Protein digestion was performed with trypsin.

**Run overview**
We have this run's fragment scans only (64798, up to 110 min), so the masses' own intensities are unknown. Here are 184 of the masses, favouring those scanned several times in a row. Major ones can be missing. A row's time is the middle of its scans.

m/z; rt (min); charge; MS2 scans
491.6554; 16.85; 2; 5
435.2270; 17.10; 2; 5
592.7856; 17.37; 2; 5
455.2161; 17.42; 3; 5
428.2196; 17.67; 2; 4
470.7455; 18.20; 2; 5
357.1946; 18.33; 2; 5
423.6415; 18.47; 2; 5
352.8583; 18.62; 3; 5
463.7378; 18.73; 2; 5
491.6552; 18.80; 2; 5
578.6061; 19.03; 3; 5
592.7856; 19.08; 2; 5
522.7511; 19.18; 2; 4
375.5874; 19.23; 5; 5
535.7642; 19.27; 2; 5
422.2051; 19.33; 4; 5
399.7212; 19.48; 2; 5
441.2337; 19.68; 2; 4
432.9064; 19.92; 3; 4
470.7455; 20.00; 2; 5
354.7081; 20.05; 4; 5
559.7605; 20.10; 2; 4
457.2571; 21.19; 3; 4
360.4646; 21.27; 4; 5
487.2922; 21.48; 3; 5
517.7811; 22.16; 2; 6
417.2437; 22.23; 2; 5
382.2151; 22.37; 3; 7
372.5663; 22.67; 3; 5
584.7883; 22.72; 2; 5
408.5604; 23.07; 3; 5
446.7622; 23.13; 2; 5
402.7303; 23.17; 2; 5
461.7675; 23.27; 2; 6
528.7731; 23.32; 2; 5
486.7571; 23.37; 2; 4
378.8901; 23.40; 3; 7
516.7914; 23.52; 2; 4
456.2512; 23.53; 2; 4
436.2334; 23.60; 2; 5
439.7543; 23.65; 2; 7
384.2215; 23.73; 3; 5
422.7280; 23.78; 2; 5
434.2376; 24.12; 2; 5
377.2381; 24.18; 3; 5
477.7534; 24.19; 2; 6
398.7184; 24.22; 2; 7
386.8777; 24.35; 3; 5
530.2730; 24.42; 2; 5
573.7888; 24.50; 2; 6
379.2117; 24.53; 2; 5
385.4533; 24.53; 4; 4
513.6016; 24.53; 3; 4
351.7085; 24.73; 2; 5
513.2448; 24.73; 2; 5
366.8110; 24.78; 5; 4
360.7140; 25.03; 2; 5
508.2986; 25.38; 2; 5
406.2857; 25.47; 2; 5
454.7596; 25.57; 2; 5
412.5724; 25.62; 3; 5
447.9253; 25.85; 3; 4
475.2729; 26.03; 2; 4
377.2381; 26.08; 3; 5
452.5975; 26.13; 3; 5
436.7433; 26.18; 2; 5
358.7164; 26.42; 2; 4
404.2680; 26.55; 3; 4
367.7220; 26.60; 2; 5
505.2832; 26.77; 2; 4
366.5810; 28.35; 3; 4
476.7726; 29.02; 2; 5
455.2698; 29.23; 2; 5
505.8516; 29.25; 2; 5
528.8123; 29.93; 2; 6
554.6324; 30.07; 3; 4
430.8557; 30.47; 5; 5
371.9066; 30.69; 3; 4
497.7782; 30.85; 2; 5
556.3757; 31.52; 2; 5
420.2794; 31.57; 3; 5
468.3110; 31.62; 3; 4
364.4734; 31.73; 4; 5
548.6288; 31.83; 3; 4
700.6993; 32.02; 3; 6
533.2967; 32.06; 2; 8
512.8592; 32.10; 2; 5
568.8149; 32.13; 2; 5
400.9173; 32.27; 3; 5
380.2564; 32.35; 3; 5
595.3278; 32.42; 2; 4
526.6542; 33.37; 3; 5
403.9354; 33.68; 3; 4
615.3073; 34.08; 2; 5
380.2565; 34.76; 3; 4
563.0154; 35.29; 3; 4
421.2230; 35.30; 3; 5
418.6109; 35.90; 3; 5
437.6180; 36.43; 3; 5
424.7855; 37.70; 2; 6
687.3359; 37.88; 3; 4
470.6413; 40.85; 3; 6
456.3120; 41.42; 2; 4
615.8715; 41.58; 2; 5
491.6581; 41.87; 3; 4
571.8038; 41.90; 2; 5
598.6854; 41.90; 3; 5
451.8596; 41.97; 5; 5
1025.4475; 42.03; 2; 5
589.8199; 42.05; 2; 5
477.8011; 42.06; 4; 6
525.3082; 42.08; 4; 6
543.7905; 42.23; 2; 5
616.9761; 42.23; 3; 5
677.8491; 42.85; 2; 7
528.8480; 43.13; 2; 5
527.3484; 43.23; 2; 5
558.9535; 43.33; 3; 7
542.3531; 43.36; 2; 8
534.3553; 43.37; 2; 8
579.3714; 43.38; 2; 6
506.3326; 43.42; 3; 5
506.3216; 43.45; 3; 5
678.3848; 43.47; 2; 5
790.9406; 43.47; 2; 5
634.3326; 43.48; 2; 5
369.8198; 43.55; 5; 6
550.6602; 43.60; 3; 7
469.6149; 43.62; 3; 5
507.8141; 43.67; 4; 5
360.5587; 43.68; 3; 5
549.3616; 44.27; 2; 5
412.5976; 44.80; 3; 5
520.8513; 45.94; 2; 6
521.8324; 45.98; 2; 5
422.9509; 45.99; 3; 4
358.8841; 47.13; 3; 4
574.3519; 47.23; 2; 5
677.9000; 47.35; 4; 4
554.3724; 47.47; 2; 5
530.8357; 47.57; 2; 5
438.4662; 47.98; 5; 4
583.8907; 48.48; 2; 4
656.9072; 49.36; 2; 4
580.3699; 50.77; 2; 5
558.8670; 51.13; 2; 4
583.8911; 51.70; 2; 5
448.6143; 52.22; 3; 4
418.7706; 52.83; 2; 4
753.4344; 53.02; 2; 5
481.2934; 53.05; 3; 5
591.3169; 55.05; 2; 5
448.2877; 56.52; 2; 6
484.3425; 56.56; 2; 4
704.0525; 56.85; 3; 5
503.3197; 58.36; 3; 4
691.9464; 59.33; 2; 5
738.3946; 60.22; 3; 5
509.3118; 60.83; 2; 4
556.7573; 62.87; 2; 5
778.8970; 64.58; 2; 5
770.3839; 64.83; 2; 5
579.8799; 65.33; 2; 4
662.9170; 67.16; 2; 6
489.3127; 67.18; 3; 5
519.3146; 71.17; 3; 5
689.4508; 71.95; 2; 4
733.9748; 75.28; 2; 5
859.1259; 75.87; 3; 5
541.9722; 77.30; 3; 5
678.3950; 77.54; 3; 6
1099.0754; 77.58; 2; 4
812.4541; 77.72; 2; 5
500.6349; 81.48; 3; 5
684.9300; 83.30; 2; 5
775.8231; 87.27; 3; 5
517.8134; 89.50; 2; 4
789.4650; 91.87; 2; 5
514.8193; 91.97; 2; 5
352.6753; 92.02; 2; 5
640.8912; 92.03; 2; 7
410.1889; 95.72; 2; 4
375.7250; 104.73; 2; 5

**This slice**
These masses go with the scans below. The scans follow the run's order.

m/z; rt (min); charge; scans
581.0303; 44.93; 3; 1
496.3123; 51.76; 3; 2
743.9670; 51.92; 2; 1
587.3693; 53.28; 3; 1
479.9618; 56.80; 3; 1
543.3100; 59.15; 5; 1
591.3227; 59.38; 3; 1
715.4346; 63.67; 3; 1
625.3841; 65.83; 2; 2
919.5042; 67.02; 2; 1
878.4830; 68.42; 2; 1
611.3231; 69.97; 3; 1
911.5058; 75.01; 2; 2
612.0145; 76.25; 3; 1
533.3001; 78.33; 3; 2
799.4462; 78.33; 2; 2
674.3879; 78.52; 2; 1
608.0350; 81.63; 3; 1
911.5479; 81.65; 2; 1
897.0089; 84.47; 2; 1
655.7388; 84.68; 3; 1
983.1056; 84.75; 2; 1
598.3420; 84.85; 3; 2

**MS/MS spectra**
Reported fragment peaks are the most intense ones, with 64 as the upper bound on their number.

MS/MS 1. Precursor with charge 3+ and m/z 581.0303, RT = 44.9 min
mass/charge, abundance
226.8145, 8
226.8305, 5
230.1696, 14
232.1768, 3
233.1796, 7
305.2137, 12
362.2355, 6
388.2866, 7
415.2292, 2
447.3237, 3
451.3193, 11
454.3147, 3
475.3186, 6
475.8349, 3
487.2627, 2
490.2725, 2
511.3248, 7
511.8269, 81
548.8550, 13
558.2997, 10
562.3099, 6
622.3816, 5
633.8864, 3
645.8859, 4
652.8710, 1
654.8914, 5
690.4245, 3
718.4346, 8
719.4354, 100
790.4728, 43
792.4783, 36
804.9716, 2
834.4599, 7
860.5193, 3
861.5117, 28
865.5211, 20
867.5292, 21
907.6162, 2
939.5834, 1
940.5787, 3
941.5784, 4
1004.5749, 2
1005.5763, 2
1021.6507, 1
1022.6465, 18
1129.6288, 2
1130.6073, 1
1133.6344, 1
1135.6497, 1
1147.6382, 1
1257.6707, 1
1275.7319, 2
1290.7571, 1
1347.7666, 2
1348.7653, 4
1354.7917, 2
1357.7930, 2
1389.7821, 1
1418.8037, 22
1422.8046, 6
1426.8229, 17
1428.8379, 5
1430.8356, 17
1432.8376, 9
Potential peptides:
  [TMTpro]-GLK[TMTpro]DPGNK[TMTpro] (probable)
What each peak is: 719.4354 y4+, 511.8269 b4++, 1022.6465 b4+, 305.2137 cleaved tag, 451.3193 y1+, 834.4599 y5+, 362.2355 b1+, 475.3186 b2+, 622.3816 y3+, 645.8859 b7++, 454.3147 b3++, 633.8864 y6++, 690.4245 y7++, 447.3237 a2+, 907.6162 b3+, 1290.7571 b7+

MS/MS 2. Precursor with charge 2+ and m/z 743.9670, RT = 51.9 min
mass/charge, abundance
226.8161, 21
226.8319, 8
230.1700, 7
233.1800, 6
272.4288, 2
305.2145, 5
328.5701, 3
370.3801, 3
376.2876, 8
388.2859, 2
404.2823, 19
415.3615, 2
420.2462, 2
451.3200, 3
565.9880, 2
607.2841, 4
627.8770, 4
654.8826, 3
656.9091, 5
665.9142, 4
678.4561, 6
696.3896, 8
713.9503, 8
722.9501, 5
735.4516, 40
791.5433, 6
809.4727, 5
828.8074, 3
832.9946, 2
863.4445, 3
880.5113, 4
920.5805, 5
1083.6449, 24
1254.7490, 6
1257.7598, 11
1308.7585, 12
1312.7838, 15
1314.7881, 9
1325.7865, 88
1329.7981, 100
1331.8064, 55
Potential peptides:
  [TMTpro]-VYEIAK[TMTpro]R (confident)
What each peak is: 735.4516 precursor-NH3++, 1083.6449 y6+, 404.2823 b1+, 696.3896 b3+, 376.2876 a1+, 678.4561 y3+, 791.5433 y4+, 809.4727 b4+, 920.5805 y5+, 656.9091 b6++, 305.2145 cleaved tag, 880.5113 b5+

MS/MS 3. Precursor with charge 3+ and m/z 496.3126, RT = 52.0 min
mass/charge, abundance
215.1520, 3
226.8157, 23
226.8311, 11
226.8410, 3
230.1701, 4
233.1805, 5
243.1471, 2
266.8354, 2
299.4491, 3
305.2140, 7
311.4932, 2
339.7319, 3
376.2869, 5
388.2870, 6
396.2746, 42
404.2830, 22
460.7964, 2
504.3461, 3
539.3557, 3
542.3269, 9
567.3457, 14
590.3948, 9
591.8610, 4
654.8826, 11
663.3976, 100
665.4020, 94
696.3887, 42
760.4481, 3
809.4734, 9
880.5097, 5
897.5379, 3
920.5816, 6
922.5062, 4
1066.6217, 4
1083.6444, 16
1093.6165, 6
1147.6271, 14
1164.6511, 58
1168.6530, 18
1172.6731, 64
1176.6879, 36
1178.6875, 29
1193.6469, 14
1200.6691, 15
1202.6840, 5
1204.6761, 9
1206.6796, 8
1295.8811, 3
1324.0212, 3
The same neutral mass as scan 2, in a different charge state and at about the same time. Recurring here: that scan's b1+, b3+, b4+, b5+, y5+ and y6+.
Potential peptides:
  [TMTpro]-VYEIAK[TMTpro]R (confident)
What each peak is: 396.2746 y4++, 696.3887 b3+, 404.2830 b1+, 1083.6444 y6+, 567.3457 b2+, 590.3948 y2-NH3+, 809.4734 b4+, 542.3269 y6++, 305.2140 cleaved tag, 920.5816 y5+, 880.5097 b5+, 376.2869 a1+, 1066.6217 y6-NH3+, 539.3557 a2+, 339.7319 y3++, 460.7964 y5++

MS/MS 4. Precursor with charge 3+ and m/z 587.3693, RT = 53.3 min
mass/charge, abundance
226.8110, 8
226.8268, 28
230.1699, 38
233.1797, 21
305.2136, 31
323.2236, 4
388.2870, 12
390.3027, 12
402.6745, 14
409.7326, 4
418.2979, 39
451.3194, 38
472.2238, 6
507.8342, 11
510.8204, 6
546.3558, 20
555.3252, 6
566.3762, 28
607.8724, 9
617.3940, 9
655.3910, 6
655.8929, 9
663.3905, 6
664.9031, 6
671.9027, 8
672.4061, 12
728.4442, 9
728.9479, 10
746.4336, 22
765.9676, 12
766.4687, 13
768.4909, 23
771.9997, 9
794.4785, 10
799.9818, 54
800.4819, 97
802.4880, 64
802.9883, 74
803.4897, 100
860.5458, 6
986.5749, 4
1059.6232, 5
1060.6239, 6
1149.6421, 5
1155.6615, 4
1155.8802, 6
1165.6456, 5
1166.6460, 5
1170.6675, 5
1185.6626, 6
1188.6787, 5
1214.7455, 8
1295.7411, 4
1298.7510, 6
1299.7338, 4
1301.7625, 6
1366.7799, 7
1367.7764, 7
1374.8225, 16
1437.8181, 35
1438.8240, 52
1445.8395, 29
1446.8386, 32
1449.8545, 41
Potential peptides:
  [TMTpro]-LQAEMK[TMTpro]K[TMTpro] (confident)
What each peak is: 418.2979 b1+, 451.3194 y1+, 305.2136 cleaved tag, 746.4336 b4+, 546.3558 b2+, 672.4061 y6++ isotope, 390.3027 a1+, 507.8342 y3++, 617.3940 b3+, 607.8724 y5++, 655.8929 b6++ isotope, 1214.7455 y5+, 671.9027 y6++, 663.3905 y6-NH3++, 655.3910 b6++

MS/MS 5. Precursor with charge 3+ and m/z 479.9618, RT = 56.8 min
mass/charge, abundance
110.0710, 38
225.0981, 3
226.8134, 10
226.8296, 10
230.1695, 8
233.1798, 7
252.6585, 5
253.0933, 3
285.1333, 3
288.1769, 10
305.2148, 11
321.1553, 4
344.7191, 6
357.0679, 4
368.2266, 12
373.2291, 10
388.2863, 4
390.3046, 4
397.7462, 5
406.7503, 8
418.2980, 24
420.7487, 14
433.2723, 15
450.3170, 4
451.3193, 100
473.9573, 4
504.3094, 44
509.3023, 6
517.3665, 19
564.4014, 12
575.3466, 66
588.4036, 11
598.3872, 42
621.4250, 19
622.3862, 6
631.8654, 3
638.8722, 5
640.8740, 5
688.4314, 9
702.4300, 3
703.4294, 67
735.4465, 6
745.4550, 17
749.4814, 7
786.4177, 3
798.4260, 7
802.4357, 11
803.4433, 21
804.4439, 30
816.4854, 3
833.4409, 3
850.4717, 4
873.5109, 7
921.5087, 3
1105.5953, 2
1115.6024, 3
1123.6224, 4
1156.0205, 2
Potential peptides:
  [TMTpro]-LVADHFK[TMTpro] (confident)
What each peak is: 451.3193 y1+, 703.4294 b4+, 598.3872 y2+, 110.0710 imm(H), 418.2980 b1+, 517.3665 b2+, 420.7487 b5++, 368.2266 y3++, 305.2148 cleaved tag, 588.4036 b3+, 735.4465 y3+, 473.9573 precursor-H2O+++, 390.3046 a1+, 850.4717 y4+, 225.0981 DH-CO internal, 833.4409 y4-NH3+, 253.0933 DH internal, 285.1333 HF internal, 921.5087 y5+

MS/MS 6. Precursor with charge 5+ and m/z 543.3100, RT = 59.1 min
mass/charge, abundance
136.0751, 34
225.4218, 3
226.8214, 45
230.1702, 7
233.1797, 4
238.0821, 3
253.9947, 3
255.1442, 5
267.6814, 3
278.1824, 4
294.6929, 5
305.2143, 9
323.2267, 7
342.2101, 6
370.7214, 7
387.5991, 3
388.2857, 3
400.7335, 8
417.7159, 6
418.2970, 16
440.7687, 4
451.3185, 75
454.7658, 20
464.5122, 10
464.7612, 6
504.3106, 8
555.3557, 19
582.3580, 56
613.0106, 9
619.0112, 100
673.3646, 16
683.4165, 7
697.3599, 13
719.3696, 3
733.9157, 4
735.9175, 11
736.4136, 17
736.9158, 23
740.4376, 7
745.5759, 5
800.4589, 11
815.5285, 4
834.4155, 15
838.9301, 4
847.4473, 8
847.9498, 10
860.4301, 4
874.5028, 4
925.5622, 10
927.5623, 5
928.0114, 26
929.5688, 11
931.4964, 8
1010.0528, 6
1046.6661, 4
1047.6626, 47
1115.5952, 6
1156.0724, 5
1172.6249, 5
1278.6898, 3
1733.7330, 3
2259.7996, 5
Potential peptides:
  [TMTpro]-LHQGPALHSVRPAADYLMK[TMTpro] (confident)
What each peak is: 619.0112 b15+++, 451.3185 y1+, 582.3580 y2+, 136.0751 imm(Y), 928.0114 b15++, 454.7658 b6++, 555.3557 b2+, 418.2970 b1+, 673.3646 b16+++, 305.2143 cleaved tag, 370.7214 b4++, 683.4165 b3+, 740.4376 b4+, 342.2101 b3++, 1115.5952 y7+, 278.1824 b2++

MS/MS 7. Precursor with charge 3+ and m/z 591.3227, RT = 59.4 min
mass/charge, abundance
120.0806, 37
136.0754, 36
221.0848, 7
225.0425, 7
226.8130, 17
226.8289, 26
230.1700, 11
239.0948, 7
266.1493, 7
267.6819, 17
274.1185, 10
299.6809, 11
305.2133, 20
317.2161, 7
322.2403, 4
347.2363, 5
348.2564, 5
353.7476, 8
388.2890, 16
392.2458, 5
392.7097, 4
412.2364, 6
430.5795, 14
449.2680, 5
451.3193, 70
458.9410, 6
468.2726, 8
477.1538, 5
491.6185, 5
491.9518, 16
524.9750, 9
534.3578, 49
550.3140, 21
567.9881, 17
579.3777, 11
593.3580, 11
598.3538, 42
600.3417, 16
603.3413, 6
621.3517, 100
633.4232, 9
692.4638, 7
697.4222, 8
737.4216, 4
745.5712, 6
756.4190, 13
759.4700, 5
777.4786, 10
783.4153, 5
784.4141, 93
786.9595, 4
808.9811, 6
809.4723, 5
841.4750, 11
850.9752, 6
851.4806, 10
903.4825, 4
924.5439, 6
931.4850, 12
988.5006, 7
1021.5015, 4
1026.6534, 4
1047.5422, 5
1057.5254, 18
Potential peptides:
  [TMTpro]-SGTAYFGSVM[Oxidation]K[TMTpro] (confident)
What each peak is: 621.3517 b4+, 784.4141 b5+, 451.3193 y1+, 534.3578 y2-CH4SO+, 598.3538 y2+, 120.0806 imm(F), 136.0754 imm(Y), 550.3140 b3+, 305.2133 cleaved tag, 1057.5254 b8-H2O+, 267.6819 y2-CH4SO++, 756.4190 a5+, 931.4850 b6+, 841.4750 y5+, 299.6809 y2++, 593.3580 a4+, 777.4786 y5-CH4SO+, 633.4232 y3-CH4SO+, 697.4222 y3+, 988.5006 b7+, 412.2364 y5-H2O++, 603.3413 b4-H2O+, 924.5439 y6-CH4SO+, 392.2458 b1+, 449.2680 b2+, 903.4825 a6+

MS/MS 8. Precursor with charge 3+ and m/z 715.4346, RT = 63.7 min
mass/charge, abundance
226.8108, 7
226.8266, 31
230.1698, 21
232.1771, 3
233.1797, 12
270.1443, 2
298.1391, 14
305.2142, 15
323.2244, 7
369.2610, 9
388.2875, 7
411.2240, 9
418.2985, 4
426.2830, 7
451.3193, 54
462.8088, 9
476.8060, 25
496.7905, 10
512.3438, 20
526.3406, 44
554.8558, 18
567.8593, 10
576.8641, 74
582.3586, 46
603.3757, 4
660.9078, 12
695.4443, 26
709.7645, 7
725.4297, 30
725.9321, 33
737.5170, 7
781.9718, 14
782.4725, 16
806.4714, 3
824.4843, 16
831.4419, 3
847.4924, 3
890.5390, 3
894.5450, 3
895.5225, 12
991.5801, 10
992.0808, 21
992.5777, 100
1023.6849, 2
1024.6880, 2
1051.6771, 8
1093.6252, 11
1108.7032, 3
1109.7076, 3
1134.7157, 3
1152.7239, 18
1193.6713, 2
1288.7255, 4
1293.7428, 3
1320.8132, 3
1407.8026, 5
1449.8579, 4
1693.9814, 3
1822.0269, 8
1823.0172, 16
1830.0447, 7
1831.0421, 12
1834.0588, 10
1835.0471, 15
Potential peptides:
  [TMTpro]-K[TMTpro]GGTVTPAELMK[TMTpro] (confident)
What each peak is: 992.5777 y6+, 576.8641 b6++, 451.3193 y1+, 582.3586 y2+, 526.3406 b5++, 725.9321 b9++ isotope, 725.4297 b9++, 695.4443 y3+, 476.8060 b4++, 1152.7239 b6+, 782.4725 b10++ isotope, 824.4843 y4+, 305.2142 cleaved tag, 781.9718 b10++, 298.1391 PAE internal, 660.9078 b8++, 895.5225 y5+, 1093.6252 y7+, 567.8593 b6-H2O++, 496.7905 y6++, 369.2610 b1++, 411.2240 PAEL internal, 1051.6771 b5+, 709.7645 precursor-NH3+++, 737.5170 b1+, 426.2830 b3++, 1449.8579 b9+, 806.4714 y4-H2O+, 1293.7428 y9+, 1320.8132 b8+, 1134.7157 b6-H2O+, 847.4924 b11++, 1693.9814 b11+, 270.1443 TPA internal, 1024.6880 a5+ isotope, 1023.6849 a5+

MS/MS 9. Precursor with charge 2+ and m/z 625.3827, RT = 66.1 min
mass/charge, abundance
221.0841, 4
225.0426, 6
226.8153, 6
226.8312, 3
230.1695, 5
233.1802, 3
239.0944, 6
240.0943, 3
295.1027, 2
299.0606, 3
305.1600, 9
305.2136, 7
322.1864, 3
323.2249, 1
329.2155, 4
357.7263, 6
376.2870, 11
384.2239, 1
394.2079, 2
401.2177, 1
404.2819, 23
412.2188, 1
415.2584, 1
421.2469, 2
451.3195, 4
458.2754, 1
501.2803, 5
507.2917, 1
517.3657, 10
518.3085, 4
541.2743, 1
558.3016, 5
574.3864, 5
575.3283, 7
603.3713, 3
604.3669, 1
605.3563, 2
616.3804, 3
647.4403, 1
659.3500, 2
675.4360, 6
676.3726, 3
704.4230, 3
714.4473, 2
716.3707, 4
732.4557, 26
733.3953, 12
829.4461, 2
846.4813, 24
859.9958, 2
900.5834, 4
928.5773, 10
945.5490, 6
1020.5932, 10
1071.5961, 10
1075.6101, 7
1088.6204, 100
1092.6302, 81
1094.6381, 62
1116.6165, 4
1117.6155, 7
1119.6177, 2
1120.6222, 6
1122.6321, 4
Potential peptides:
  [TMTpro]-VIGTGPVFR (confident)
What each peak is: 732.4557 b5+, 846.4813 y8+, 404.2819 b1+, 733.3953 y7+, 376.2870 a1+, 517.3657 b2+, 928.5773 b7+, 305.1600 y2-NH3+, 305.2136 cleaved tag, 575.3283 y5+, 675.4360 b4+, 558.3016 y5-NH3+, 501.2803 y4-NH3+, 574.3864 b3+, 900.5834 a7+, 716.3707 y7-NH3+, 518.3085 y4+, 616.3804 precursor-H2O++, 322.1864 y2+, 676.3726 y6+, 714.4473 b5-H2O+, 659.3500 y6-NH3+, 647.4403 a4+, 401.2177 GPVF internal

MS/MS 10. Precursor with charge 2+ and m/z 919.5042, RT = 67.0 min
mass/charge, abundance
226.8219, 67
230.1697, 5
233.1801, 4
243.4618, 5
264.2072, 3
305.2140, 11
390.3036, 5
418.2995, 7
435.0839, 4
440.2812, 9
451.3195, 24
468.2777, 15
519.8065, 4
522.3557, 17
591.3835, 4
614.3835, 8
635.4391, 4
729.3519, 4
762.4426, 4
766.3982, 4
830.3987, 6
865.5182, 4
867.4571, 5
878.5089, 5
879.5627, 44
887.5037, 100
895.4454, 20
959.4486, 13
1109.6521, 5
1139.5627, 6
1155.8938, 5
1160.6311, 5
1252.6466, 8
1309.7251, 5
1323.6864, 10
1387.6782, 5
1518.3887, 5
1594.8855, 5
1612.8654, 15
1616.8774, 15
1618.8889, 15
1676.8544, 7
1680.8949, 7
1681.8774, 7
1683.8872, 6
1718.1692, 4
Potential peptides:
  [TMTpro]-YM[Oxidation]NTEPFLAK[TMTpro] (confident)
What each peak is: 887.5037 precursor-CH4SO++, 879.5627 y5+, 451.3195 y1+, 895.4454 b5-CH4SO+, 522.3557 y2+, 468.2777 b1+, 959.4486 b5+, 305.2140 cleaved tag, 1323.6864 b9-CH4SO+, 440.2812 y5++, 1252.6466 b8-CH4SO+, 1139.5627 b7-CH4SO+, 830.3987 b4+, 1387.6782 b9+, 1109.6521 y7+, 635.4391 y3+, 729.3519 b3+, 766.3982 b4-CH4SO+

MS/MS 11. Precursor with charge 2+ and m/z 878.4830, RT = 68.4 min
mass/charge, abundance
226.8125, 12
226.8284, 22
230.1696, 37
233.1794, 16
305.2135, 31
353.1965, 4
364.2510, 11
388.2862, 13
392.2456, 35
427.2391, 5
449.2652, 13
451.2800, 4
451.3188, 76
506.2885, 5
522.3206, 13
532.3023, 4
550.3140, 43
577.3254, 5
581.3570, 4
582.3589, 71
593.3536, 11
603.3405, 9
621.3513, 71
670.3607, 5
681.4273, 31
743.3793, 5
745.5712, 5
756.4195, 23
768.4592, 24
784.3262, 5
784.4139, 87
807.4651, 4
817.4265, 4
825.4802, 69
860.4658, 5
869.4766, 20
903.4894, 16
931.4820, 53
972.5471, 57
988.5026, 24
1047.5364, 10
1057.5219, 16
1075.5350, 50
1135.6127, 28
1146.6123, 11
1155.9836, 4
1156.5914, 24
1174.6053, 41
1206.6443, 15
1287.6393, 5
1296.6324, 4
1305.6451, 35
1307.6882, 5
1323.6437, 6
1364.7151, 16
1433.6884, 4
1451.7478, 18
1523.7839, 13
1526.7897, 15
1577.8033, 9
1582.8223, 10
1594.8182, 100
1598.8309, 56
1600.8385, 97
Compared with scan 7, this peptide measures about 15.99 Da lighter. Recurring here: scan 7's b1+, b2+, b3+, b4+, b5+, b6+, b7+ and y1+. Moved by the same mass: scan 7's y2+ to 582.3589, y3+ to 681.4273, y5+ to 825.4802.
Potential peptides:
  [TMTpro]-SGTAYFGSVMK[TMTpro] (confident)
What each peak is: 784.4139 b5+, 451.3188 y1+, 621.3513 b4+, 582.3589 y2+, 825.4802 y5+, 972.5471 y6+, 931.4820 b6+, 1075.5350 b8+, 550.3140 b3+, 1174.6053 b9+, 1305.6451 b10+, 392.2456 b1+, 305.2135 cleaved tag, 681.4273 y3+, 1135.6127 y7+, 1156.5914 b9-H2O+, 988.5026 b7+, 768.4592 y4+, 756.4195 a5+, 869.4766 precursor-H2O++, 1364.7151 y10+, 903.4894 a6+, 1057.5219 b8-H2O+, 1206.6443 y8+, 449.2652 b2+, 522.3206 a3+, 1146.6123 a9+, 593.3536 a4+, 364.2510 a1+, 1047.5364 a8+, 603.3405 b4-H2O+, 1287.6393 b10-H2O+, 1307.6882 y9+, 532.3023 b3-H2O+, 807.4651 y5-H2O+

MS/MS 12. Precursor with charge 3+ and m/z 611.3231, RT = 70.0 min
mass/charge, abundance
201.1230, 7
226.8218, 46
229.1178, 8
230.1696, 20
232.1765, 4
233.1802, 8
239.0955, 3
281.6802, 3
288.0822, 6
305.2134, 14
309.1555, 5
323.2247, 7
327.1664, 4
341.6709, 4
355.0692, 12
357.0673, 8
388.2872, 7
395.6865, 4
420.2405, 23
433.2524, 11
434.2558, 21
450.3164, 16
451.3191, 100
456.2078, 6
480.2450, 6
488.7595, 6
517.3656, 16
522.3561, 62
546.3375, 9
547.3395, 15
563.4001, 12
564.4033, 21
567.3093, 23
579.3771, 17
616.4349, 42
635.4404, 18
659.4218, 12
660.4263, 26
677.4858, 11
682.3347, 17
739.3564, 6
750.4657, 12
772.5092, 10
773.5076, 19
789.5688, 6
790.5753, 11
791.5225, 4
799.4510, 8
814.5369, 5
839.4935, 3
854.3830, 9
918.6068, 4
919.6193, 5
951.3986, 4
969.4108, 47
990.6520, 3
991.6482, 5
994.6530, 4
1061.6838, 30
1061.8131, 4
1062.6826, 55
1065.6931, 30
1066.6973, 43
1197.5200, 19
Potential peptides:
  [TMTpro]-DFN[Deamidated]GDDLDLAK[TMTpro] (confident)
What each peak is: 451.3191 y1+, 522.3561 y2+, 969.4108 b6+, 420.2405 b1+, 567.3093 b2+, 1197.5200 b8+, 635.4404 y3+, 682.3347 b3+, 305.2134 cleaved tag, 750.4657 y4+, 854.3830 b5+, 739.3564 b4+, 288.0822 N[Deamidated]GD internal, 951.3986 b6-H2O+

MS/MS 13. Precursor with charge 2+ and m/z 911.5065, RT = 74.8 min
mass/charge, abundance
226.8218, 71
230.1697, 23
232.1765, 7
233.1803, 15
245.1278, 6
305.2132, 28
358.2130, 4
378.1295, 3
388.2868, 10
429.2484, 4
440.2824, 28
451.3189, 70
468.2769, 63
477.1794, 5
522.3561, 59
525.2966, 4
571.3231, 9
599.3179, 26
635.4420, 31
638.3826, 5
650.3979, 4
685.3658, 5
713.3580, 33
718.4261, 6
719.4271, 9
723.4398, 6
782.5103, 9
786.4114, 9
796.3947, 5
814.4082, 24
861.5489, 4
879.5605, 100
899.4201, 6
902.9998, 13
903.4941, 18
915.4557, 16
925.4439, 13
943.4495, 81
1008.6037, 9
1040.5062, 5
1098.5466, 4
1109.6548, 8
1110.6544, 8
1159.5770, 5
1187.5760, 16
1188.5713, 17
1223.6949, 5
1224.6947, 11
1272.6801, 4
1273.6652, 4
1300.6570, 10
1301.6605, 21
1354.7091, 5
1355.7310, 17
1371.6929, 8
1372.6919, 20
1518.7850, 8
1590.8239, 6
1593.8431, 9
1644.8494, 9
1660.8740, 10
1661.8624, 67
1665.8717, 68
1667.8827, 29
Compared with scan 10, the neutral mass is about 16.00 Da lighter. Shared peaks include that scan's b1+, y1+, y2+, y3+, y5+, y5++ and y7+. Moved by the same mass: that scan's b3+ to 713.3580, b4+ to 814.4082, b5+ to 943.4495, b9+ to 1371.6929.
Potential peptides:
  [TMTpro]-YMNTEPFLAK[TMTpro] (confident)
What each peak is: 879.5605 y5+, 943.4495 b5+, 451.3189 y1+, 468.2769 b1+, 522.3561 y2+, 713.3580 b3+, 635.4420 y3+, 305.2132 cleaved tag, 440.2824 y5++, 599.3179 b2+, 814.4082 b4+, 903.4941 precursor-NH3++ isotope, 1188.5713 b7+ isotope, 1187.5760 b7+, 915.4557 a5+, 902.9998 precursor-NH3++, 925.4439 b5-H2O+, 1300.6570 b8+, 571.3231 a2+, 1008.6037 y6+, 786.4114 a4+, 782.5103 y4+, 1110.6544 y7+ isotope, 1109.6548 y7+, 1371.6929 b9+, 245.1278 PF internal, 685.3658 a3+, 1040.5062 b6+, 1159.5770 a7+, 796.3947 b4-H2O+, 1223.6949 y8+, 429.2484 PFLA internal, 358.2130 PFL internal

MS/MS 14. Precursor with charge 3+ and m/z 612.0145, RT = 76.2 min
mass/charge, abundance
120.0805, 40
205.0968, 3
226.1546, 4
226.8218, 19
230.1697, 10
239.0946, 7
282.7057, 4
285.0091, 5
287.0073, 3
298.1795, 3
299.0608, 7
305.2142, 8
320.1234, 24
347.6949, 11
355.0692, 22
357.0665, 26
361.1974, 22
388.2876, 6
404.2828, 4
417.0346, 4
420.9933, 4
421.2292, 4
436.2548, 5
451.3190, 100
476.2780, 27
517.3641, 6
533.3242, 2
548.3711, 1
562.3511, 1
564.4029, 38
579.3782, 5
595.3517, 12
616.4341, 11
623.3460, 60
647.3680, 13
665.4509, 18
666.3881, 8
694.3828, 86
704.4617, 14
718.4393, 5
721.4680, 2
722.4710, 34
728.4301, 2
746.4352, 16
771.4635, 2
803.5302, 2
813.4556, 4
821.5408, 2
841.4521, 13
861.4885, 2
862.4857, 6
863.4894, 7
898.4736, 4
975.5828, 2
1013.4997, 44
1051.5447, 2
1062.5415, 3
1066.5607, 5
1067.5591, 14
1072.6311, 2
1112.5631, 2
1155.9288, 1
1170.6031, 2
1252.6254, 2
Potential peptides:
  [TMTpro]-GNFAFGDVGTIK[TMTpro] (confident)
What each peak is: 451.3190 y1+, 694.3828 b4+, 623.3460 b3+, 1013.4997 b7+, 120.0805 imm(F), 564.4029 y2+, 722.4710 y4+, 476.2780 b2+, 320.1234 FGD internal, 665.4509 y3+, 704.4617 y4-H2O+, 841.4521 b5+, 595.3517 a3+, 305.2142 cleaved tag, 666.3881 a4+, 898.4736 b6+, 813.4556 a5+, 282.7057 y2++, 205.0968 FG internal, 1252.6254 b10-H2O+, 821.5408 y5+, 975.5828 y7-H2O+, 803.5302 y5-H2O+, 1112.5631 b8+

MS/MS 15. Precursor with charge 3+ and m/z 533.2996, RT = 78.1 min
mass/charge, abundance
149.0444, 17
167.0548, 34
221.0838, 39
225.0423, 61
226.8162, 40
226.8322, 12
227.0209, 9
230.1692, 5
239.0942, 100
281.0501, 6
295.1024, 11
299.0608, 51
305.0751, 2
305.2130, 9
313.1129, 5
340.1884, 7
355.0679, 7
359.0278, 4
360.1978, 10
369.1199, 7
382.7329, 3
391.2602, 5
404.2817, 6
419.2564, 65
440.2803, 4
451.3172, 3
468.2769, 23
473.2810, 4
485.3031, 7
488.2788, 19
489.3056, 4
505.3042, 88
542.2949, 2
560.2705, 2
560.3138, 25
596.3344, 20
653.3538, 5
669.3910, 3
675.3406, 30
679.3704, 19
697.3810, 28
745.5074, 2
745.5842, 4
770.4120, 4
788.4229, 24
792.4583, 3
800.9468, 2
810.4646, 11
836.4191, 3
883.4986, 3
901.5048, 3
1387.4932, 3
Potential peptides:
  [TMTpro]-YQTLLDSIQGR (confident)
What each peak is: 675.3406 y6+, 697.3810 b3+, 560.3138 y5+, 788.4229 y7+, 468.2769 b1+, 596.3344 b2+, 679.3704 b3-H2O+, 810.4646 b4+, 360.1978 y3+, 305.2130 cleaved tag, 770.4120 y7-H2O+, 440.2803 a1+, 473.2810 y4+, 901.5048 y8+, 669.3910 a3+, 883.4986 y8-H2O+, 792.4583 b4-H2O+

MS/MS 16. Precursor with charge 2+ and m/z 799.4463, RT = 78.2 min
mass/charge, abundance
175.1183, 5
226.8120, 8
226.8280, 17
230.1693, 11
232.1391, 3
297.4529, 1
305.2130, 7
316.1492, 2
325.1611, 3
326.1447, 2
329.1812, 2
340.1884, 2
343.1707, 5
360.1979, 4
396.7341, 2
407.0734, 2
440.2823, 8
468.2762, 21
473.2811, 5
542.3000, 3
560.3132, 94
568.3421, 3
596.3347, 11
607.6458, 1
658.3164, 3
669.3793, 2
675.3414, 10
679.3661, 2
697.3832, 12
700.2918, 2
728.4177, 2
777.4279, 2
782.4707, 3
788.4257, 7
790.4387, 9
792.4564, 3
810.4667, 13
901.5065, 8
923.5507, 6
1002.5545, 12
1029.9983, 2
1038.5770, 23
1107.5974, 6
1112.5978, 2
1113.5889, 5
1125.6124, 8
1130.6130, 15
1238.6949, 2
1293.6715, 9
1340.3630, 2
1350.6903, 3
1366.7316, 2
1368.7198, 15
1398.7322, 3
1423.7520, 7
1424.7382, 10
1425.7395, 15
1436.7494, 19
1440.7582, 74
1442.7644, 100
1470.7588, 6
The same neutral mass as scan 15, at another charge and at about the same time. Shared peaks include that scan's b3+, b4+, y3+, y4+, y5+, y6+, y7+ and y8+.
Potential peptides:
  [TMTpro]-YQTLLDSIQGR (confident)
What each peak is: 560.3132 y5+, 1038.5770 b6+, 468.2762 b1+, 1130.6130 y10+, 810.4667 b4+, 697.3832 b3+, 1002.5545 y9+, 596.3347 b2+, 675.3414 y6+, 790.4387 precursor-H2O++, 901.5065 y8+, 440.2823 a1+, 1125.6124 b7+, 305.2130 cleaved tag, 788.4257 y7+, 1107.5974 b7-H2O+, 923.5507 b5+, 473.2811 y4+, 1113.5889 y10-NH3+, 175.1183 y1+, 343.1707 y3-NH3+, 360.1979 y3+, 542.3000 y5-H2O+, 658.3164 y6-NH3+, 232.1391 y2+, 568.3421 a2+, 792.4564 b4-H2O+, 782.4707 a4+, 329.1812 SIQ internal, 1112.5978 y10-H2O+, 1238.6949 b8+, 679.3661 b3-H2O+, 316.1492 LDS internal

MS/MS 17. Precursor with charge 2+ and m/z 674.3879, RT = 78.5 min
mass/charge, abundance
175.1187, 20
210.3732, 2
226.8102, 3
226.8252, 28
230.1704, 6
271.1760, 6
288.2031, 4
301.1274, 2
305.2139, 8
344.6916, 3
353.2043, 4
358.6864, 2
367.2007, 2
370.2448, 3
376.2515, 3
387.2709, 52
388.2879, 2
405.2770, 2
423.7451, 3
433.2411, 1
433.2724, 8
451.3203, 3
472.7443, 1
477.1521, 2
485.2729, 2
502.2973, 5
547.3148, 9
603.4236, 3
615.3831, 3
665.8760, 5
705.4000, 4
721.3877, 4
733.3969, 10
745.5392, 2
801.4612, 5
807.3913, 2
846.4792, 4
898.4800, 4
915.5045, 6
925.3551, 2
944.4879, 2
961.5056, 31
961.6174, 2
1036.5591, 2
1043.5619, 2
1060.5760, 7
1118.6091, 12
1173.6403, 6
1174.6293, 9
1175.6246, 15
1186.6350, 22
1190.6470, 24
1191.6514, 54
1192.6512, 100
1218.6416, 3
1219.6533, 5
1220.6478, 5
Potential peptides:
  [TMTpro]-QNWLDVIR (confident)
What each peak is: 387.2709 y3+, 961.5056 b5+, 175.1187 y1+, 733.3969 b3+, 547.3148 b2+, 433.2724 b1+, 305.2139 cleaved tag, 1060.5760 b6+, 271.1760 y2-NH3+, 915.5045 y7+, 801.4612 y6+, 502.2973 y4+, 665.8760 precursor-NH3++, 846.4792 b4+, 898.4800 y7-NH3+, 705.4000 a3+, 288.2031 y2+, 615.3831 y5+, 370.2448 y3-NH3+, 405.2770 a1+, 485.2729 y4-NH3+, 944.4879 b5-NH3+

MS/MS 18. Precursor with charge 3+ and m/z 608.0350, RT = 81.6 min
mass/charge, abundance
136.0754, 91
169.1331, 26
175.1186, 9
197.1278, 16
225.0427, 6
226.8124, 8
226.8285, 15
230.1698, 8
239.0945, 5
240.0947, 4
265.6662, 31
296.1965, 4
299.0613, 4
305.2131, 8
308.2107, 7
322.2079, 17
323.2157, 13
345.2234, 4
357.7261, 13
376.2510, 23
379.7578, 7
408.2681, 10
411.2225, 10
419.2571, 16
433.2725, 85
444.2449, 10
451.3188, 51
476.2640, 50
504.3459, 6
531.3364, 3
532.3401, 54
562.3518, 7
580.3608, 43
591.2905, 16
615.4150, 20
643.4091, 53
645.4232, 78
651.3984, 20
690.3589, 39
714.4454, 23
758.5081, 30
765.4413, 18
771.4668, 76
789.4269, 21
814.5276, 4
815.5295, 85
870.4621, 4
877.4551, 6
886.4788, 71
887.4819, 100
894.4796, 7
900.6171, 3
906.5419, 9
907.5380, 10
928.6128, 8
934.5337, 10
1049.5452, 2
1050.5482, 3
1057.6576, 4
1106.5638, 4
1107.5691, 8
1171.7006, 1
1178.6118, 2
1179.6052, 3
Potential peptides:
  [TMTpro]-NLLLGIENAEK[TMTpro] (confident)
What each peak is: 815.5295 b5+, 645.4232 b3+, 532.3401 b2+, 451.3188 y1+, 580.3608 y2+, 758.5081 b4+, 651.3984 y3+, 765.4413 y4+, 419.2571 b1+, 305.2131 cleaved tag, 928.6128 b6+, 894.4796 y5+, 562.3518 y2-H2O+, 877.4551 y5-NH3+, 504.3459 a2+, 1057.6576 b7+, 900.6171 a6+, 1171.7006 b8+
Further peaks fit a co-eluting peptide: [TMTpro]-AGPLAGYPVVDMGIR, charge 3, m/z 607.34; its peaks: 175.1186 y1+, 345.2234 y3+, 433.2725 b2+, 476.2640 y4+, 591.2905 y5+, 643.4091 b4+, 690.3589 y6+, 714.4454 b5+, 771.4668 b6+, 789.4269 y7+, 886.4788 y8+, 934.5337 b7+, 1049.5452 y9+, 1106.5638 y10+

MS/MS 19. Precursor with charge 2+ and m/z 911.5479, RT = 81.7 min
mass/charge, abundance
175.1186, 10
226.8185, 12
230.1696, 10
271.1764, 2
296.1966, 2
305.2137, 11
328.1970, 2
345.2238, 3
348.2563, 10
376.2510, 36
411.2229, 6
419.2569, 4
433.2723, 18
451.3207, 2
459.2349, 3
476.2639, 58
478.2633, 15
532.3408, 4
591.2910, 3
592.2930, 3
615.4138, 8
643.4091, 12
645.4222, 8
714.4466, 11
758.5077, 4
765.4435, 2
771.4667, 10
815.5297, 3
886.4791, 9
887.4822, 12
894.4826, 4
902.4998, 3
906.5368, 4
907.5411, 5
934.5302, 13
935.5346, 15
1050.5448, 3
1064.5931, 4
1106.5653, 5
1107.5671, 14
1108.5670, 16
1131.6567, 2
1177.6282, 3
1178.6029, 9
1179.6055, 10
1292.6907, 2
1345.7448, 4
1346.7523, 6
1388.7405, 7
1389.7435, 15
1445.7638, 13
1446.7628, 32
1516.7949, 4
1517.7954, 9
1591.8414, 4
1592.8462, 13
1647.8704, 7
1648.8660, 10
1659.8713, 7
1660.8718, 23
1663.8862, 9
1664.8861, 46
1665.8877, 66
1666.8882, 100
Same neutral mass as scan 18, at another charge and at about the same time. Shared peaks include that scan's b1+, b2+, b3+, b4+, b5+, y1+, y4+ and y5+.
Potential peptides:
  [TMTpro]-NLLLGIENAEK[TMTpro] (probable)
What each peak is: 305.2137 cleaved tag, 645.4222 b3+, 532.3408 b2+, 894.4826 y5+, 758.5077 b4+, 1064.5931 y7+, 419.2569 b1+, 815.5297 b5+, 451.3207 y1+, 765.4435 y4+
Further peaks fit a co-eluting peptide: [TMTpro]-AGPLAGYPVVDMGIR, charge 2, m/z 910.51; its peaks: 175.1186 y1+, 345.2238 y3+, 433.2723 b2+, 476.2639 y4+, 591.2910 y5+, 643.4091 b4+, 714.4466 b5+, 771.4667 b6+, 886.4791 y8+, 934.5302 b7+, 1106.5653 y10+

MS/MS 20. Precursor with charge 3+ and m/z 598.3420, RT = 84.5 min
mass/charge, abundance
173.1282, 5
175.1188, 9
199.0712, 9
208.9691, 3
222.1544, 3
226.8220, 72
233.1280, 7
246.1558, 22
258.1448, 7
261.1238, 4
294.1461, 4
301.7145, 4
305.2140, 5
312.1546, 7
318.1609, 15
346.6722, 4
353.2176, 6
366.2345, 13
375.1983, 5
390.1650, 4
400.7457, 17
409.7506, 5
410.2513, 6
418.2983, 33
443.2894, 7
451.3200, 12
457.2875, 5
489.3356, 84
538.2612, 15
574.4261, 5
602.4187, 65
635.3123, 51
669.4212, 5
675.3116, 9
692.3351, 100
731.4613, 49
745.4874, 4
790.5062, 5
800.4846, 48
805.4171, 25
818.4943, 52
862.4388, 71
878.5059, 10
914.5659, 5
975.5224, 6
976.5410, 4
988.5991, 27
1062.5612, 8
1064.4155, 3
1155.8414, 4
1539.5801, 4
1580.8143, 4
Potential peptides:
  [TMTpro]-LALESLGLGPYEAR (confident)
What each peak is: 692.3351 y6+, 489.3356 b2+, 862.4388 y8+, 602.4187 b3+, 818.4943 b5+, 635.3123 y5+, 731.4613 b4+, 800.4846 b5-H2O+, 418.2983 b1+, 988.5991 b7+, 805.4171 y7+, 246.1558 y2+, 538.2612 y4+, 318.1609 y5++, 675.3116 y6-NH3+, 175.1188 y1+, 1062.5612 y10+, 258.1448 SLG internal, 975.5224 y9+, 574.4261 a3+, 305.2140 cleaved tag, 375.1983 y3+, 261.1238 y4-NH3++, 346.6722 y6++, 390.1650 PYE internal

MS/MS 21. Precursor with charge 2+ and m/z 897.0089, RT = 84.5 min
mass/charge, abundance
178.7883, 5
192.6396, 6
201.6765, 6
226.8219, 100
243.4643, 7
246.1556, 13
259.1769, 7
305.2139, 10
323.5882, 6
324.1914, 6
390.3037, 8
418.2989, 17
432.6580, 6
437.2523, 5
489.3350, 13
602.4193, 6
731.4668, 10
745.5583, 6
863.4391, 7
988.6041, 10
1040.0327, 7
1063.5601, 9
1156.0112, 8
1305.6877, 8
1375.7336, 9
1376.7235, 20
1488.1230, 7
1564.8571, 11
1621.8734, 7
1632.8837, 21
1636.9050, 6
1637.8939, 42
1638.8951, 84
The same neutral mass as scan 20, at another charge and at about the same time. Recurring here: that scan's b1+, b2+, b3+, b4+, b7+ and y2+.
Potential peptides:
  [TMTpro]-LALESLGLGPYEAR (probable)
What each peak is: 418.2989 b1+, 489.3350 b2+, 246.1556 y2+, 988.6041 b7+, 731.4668 b4+, 305.2139 cleaved tag, 1375.7336 y13+, 390.3037 a1+, 602.4193 b3+

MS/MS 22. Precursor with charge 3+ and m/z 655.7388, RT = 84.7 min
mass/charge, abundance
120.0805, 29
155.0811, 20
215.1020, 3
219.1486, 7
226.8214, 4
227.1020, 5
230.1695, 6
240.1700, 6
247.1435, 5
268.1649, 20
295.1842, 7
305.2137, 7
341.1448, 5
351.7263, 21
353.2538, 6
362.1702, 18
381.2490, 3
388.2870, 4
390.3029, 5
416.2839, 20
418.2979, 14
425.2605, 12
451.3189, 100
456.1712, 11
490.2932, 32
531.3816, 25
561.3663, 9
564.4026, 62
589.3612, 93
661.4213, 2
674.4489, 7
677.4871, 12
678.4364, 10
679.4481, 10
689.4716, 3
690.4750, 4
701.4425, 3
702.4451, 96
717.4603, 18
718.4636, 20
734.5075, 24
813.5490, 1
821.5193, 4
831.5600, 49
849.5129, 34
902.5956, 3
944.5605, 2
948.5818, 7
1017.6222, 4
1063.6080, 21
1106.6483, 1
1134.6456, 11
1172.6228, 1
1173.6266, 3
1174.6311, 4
Potential peptides:
  [TMTpro]-GQVIFVDAPGLIK[TMTpro] (confident)
What each peak is: 451.3189 y1+, 702.4451 b4+, 589.3612 b3+, 564.4026 y2+, 831.5600 y5+, 849.5129 b5+, 490.2932 b2+, 120.0805 imm(F), 734.5075 y4+, 1063.6080 b7+, 416.2839 y5++, 155.0811 PG internal, 268.1649 PGL internal, 362.1702 FVD internal, 677.4871 y3+, 1134.6456 b8+, 561.3663 a3+, 305.2137 cleaved tag, 674.4489 a4+, 219.1486 FV-CO internal, 948.5818 b6+, 247.1435 FV internal, 341.1448 DAPG internal, 821.5193 a5+, 1017.6222 y7+, 381.2490 PGLI internal, 215.1020 VD internal, 902.5956 y6+, 1106.6483 a8+

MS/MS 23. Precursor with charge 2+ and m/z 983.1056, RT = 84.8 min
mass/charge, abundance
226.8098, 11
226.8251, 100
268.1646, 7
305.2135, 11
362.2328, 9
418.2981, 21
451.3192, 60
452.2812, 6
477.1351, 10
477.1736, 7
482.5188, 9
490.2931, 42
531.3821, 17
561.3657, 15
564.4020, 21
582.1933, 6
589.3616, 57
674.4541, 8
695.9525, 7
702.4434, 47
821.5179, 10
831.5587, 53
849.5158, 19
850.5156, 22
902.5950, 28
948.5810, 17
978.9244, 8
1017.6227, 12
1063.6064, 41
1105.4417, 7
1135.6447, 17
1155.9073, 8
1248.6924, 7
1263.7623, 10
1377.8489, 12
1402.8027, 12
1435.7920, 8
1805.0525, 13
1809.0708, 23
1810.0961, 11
The same neutral mass as scan 22, at another charge and at about the same time. The peaks in common include scan 22's b5+, b6+, b7+, y1+, y2+, y5+, y6+ and y7+.
Potential peptides:
  [TMTpro]-GQVIFVDAPGLIK[TMTpro] (confident)
What each peak is: 451.3192 y1+, 589.3616 b3+, 831.5587 y5+, 702.4434 b4+, 490.2931 b2+, 1063.6064 b7+, 902.5950 y6+, 564.4020 y2+, 849.5158 b5+, 948.5810 b6+, 561.3657 a3+, 1017.6227 y7+, 305.2135 cleaved tag, 1263.7623 y9+, 821.5179 a5+, 362.2328 b1+, 674.4541 a4+, 268.1646 PGL internal

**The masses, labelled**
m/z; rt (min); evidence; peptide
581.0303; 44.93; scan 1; [TMTpro]-GLK[TMTpro]DPGNK[TMTpro]
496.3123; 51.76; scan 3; [TMTpro]-VYEIAK[TMTpro]R
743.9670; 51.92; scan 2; [TMTpro]-VYEIAK[TMTpro]R
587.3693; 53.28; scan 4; [TMTpro]-LQAEMK[TMTpro]K[TMTpro]
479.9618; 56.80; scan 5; [TMTpro]-LVADHFK[TMTpro]
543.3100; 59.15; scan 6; [TMTpro]-LHQGPALHSVRPAADYLMK[TMTpro]
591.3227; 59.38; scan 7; [TMTpro]-SGTAYFGSVM[Oxidation]K[TMTpro]
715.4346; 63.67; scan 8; [TMTpro]-K[TMTpro]GGTVTPAELMK[TMTpro]
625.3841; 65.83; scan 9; [TMTpro]-VIGTGPVFR
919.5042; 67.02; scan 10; [TMTpro]-YM[Oxidation]NTEPFLAK[TMTpro]
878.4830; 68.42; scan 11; [TMTpro]-SGTAYFGSVMK[TMTpro]
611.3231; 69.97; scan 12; [TMTpro]-DFN[Deamidated]GDDLDLAK[TMTpro]
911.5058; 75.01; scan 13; [TMTpro]-YMNTEPFLAK[TMTpro]
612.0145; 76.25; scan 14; [TMTpro]-GNFAFGDVGTIK[TMTpro]
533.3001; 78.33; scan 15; [TMTpro]-YQTLLDSIQGR
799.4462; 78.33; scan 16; [TMTpro]-YQTLLDSIQGR
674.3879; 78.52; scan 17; [TMTpro]-QNWLDVIR
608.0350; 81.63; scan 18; [TMTpro]-NLLLGIENAEK[TMTpro]
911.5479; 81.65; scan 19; [TMTpro]-NLLLGIENAEK[TMTpro]
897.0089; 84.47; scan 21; [TMTpro]-LALESLGLGPYEAR
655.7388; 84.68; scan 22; [TMTpro]-GQVIFVDAPGLIK[TMTpro]
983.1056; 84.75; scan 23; [TMTpro]-GQVIFVDAPGLIK[TMTpro]
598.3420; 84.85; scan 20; [TMTpro]-LALESLGLGPYEAR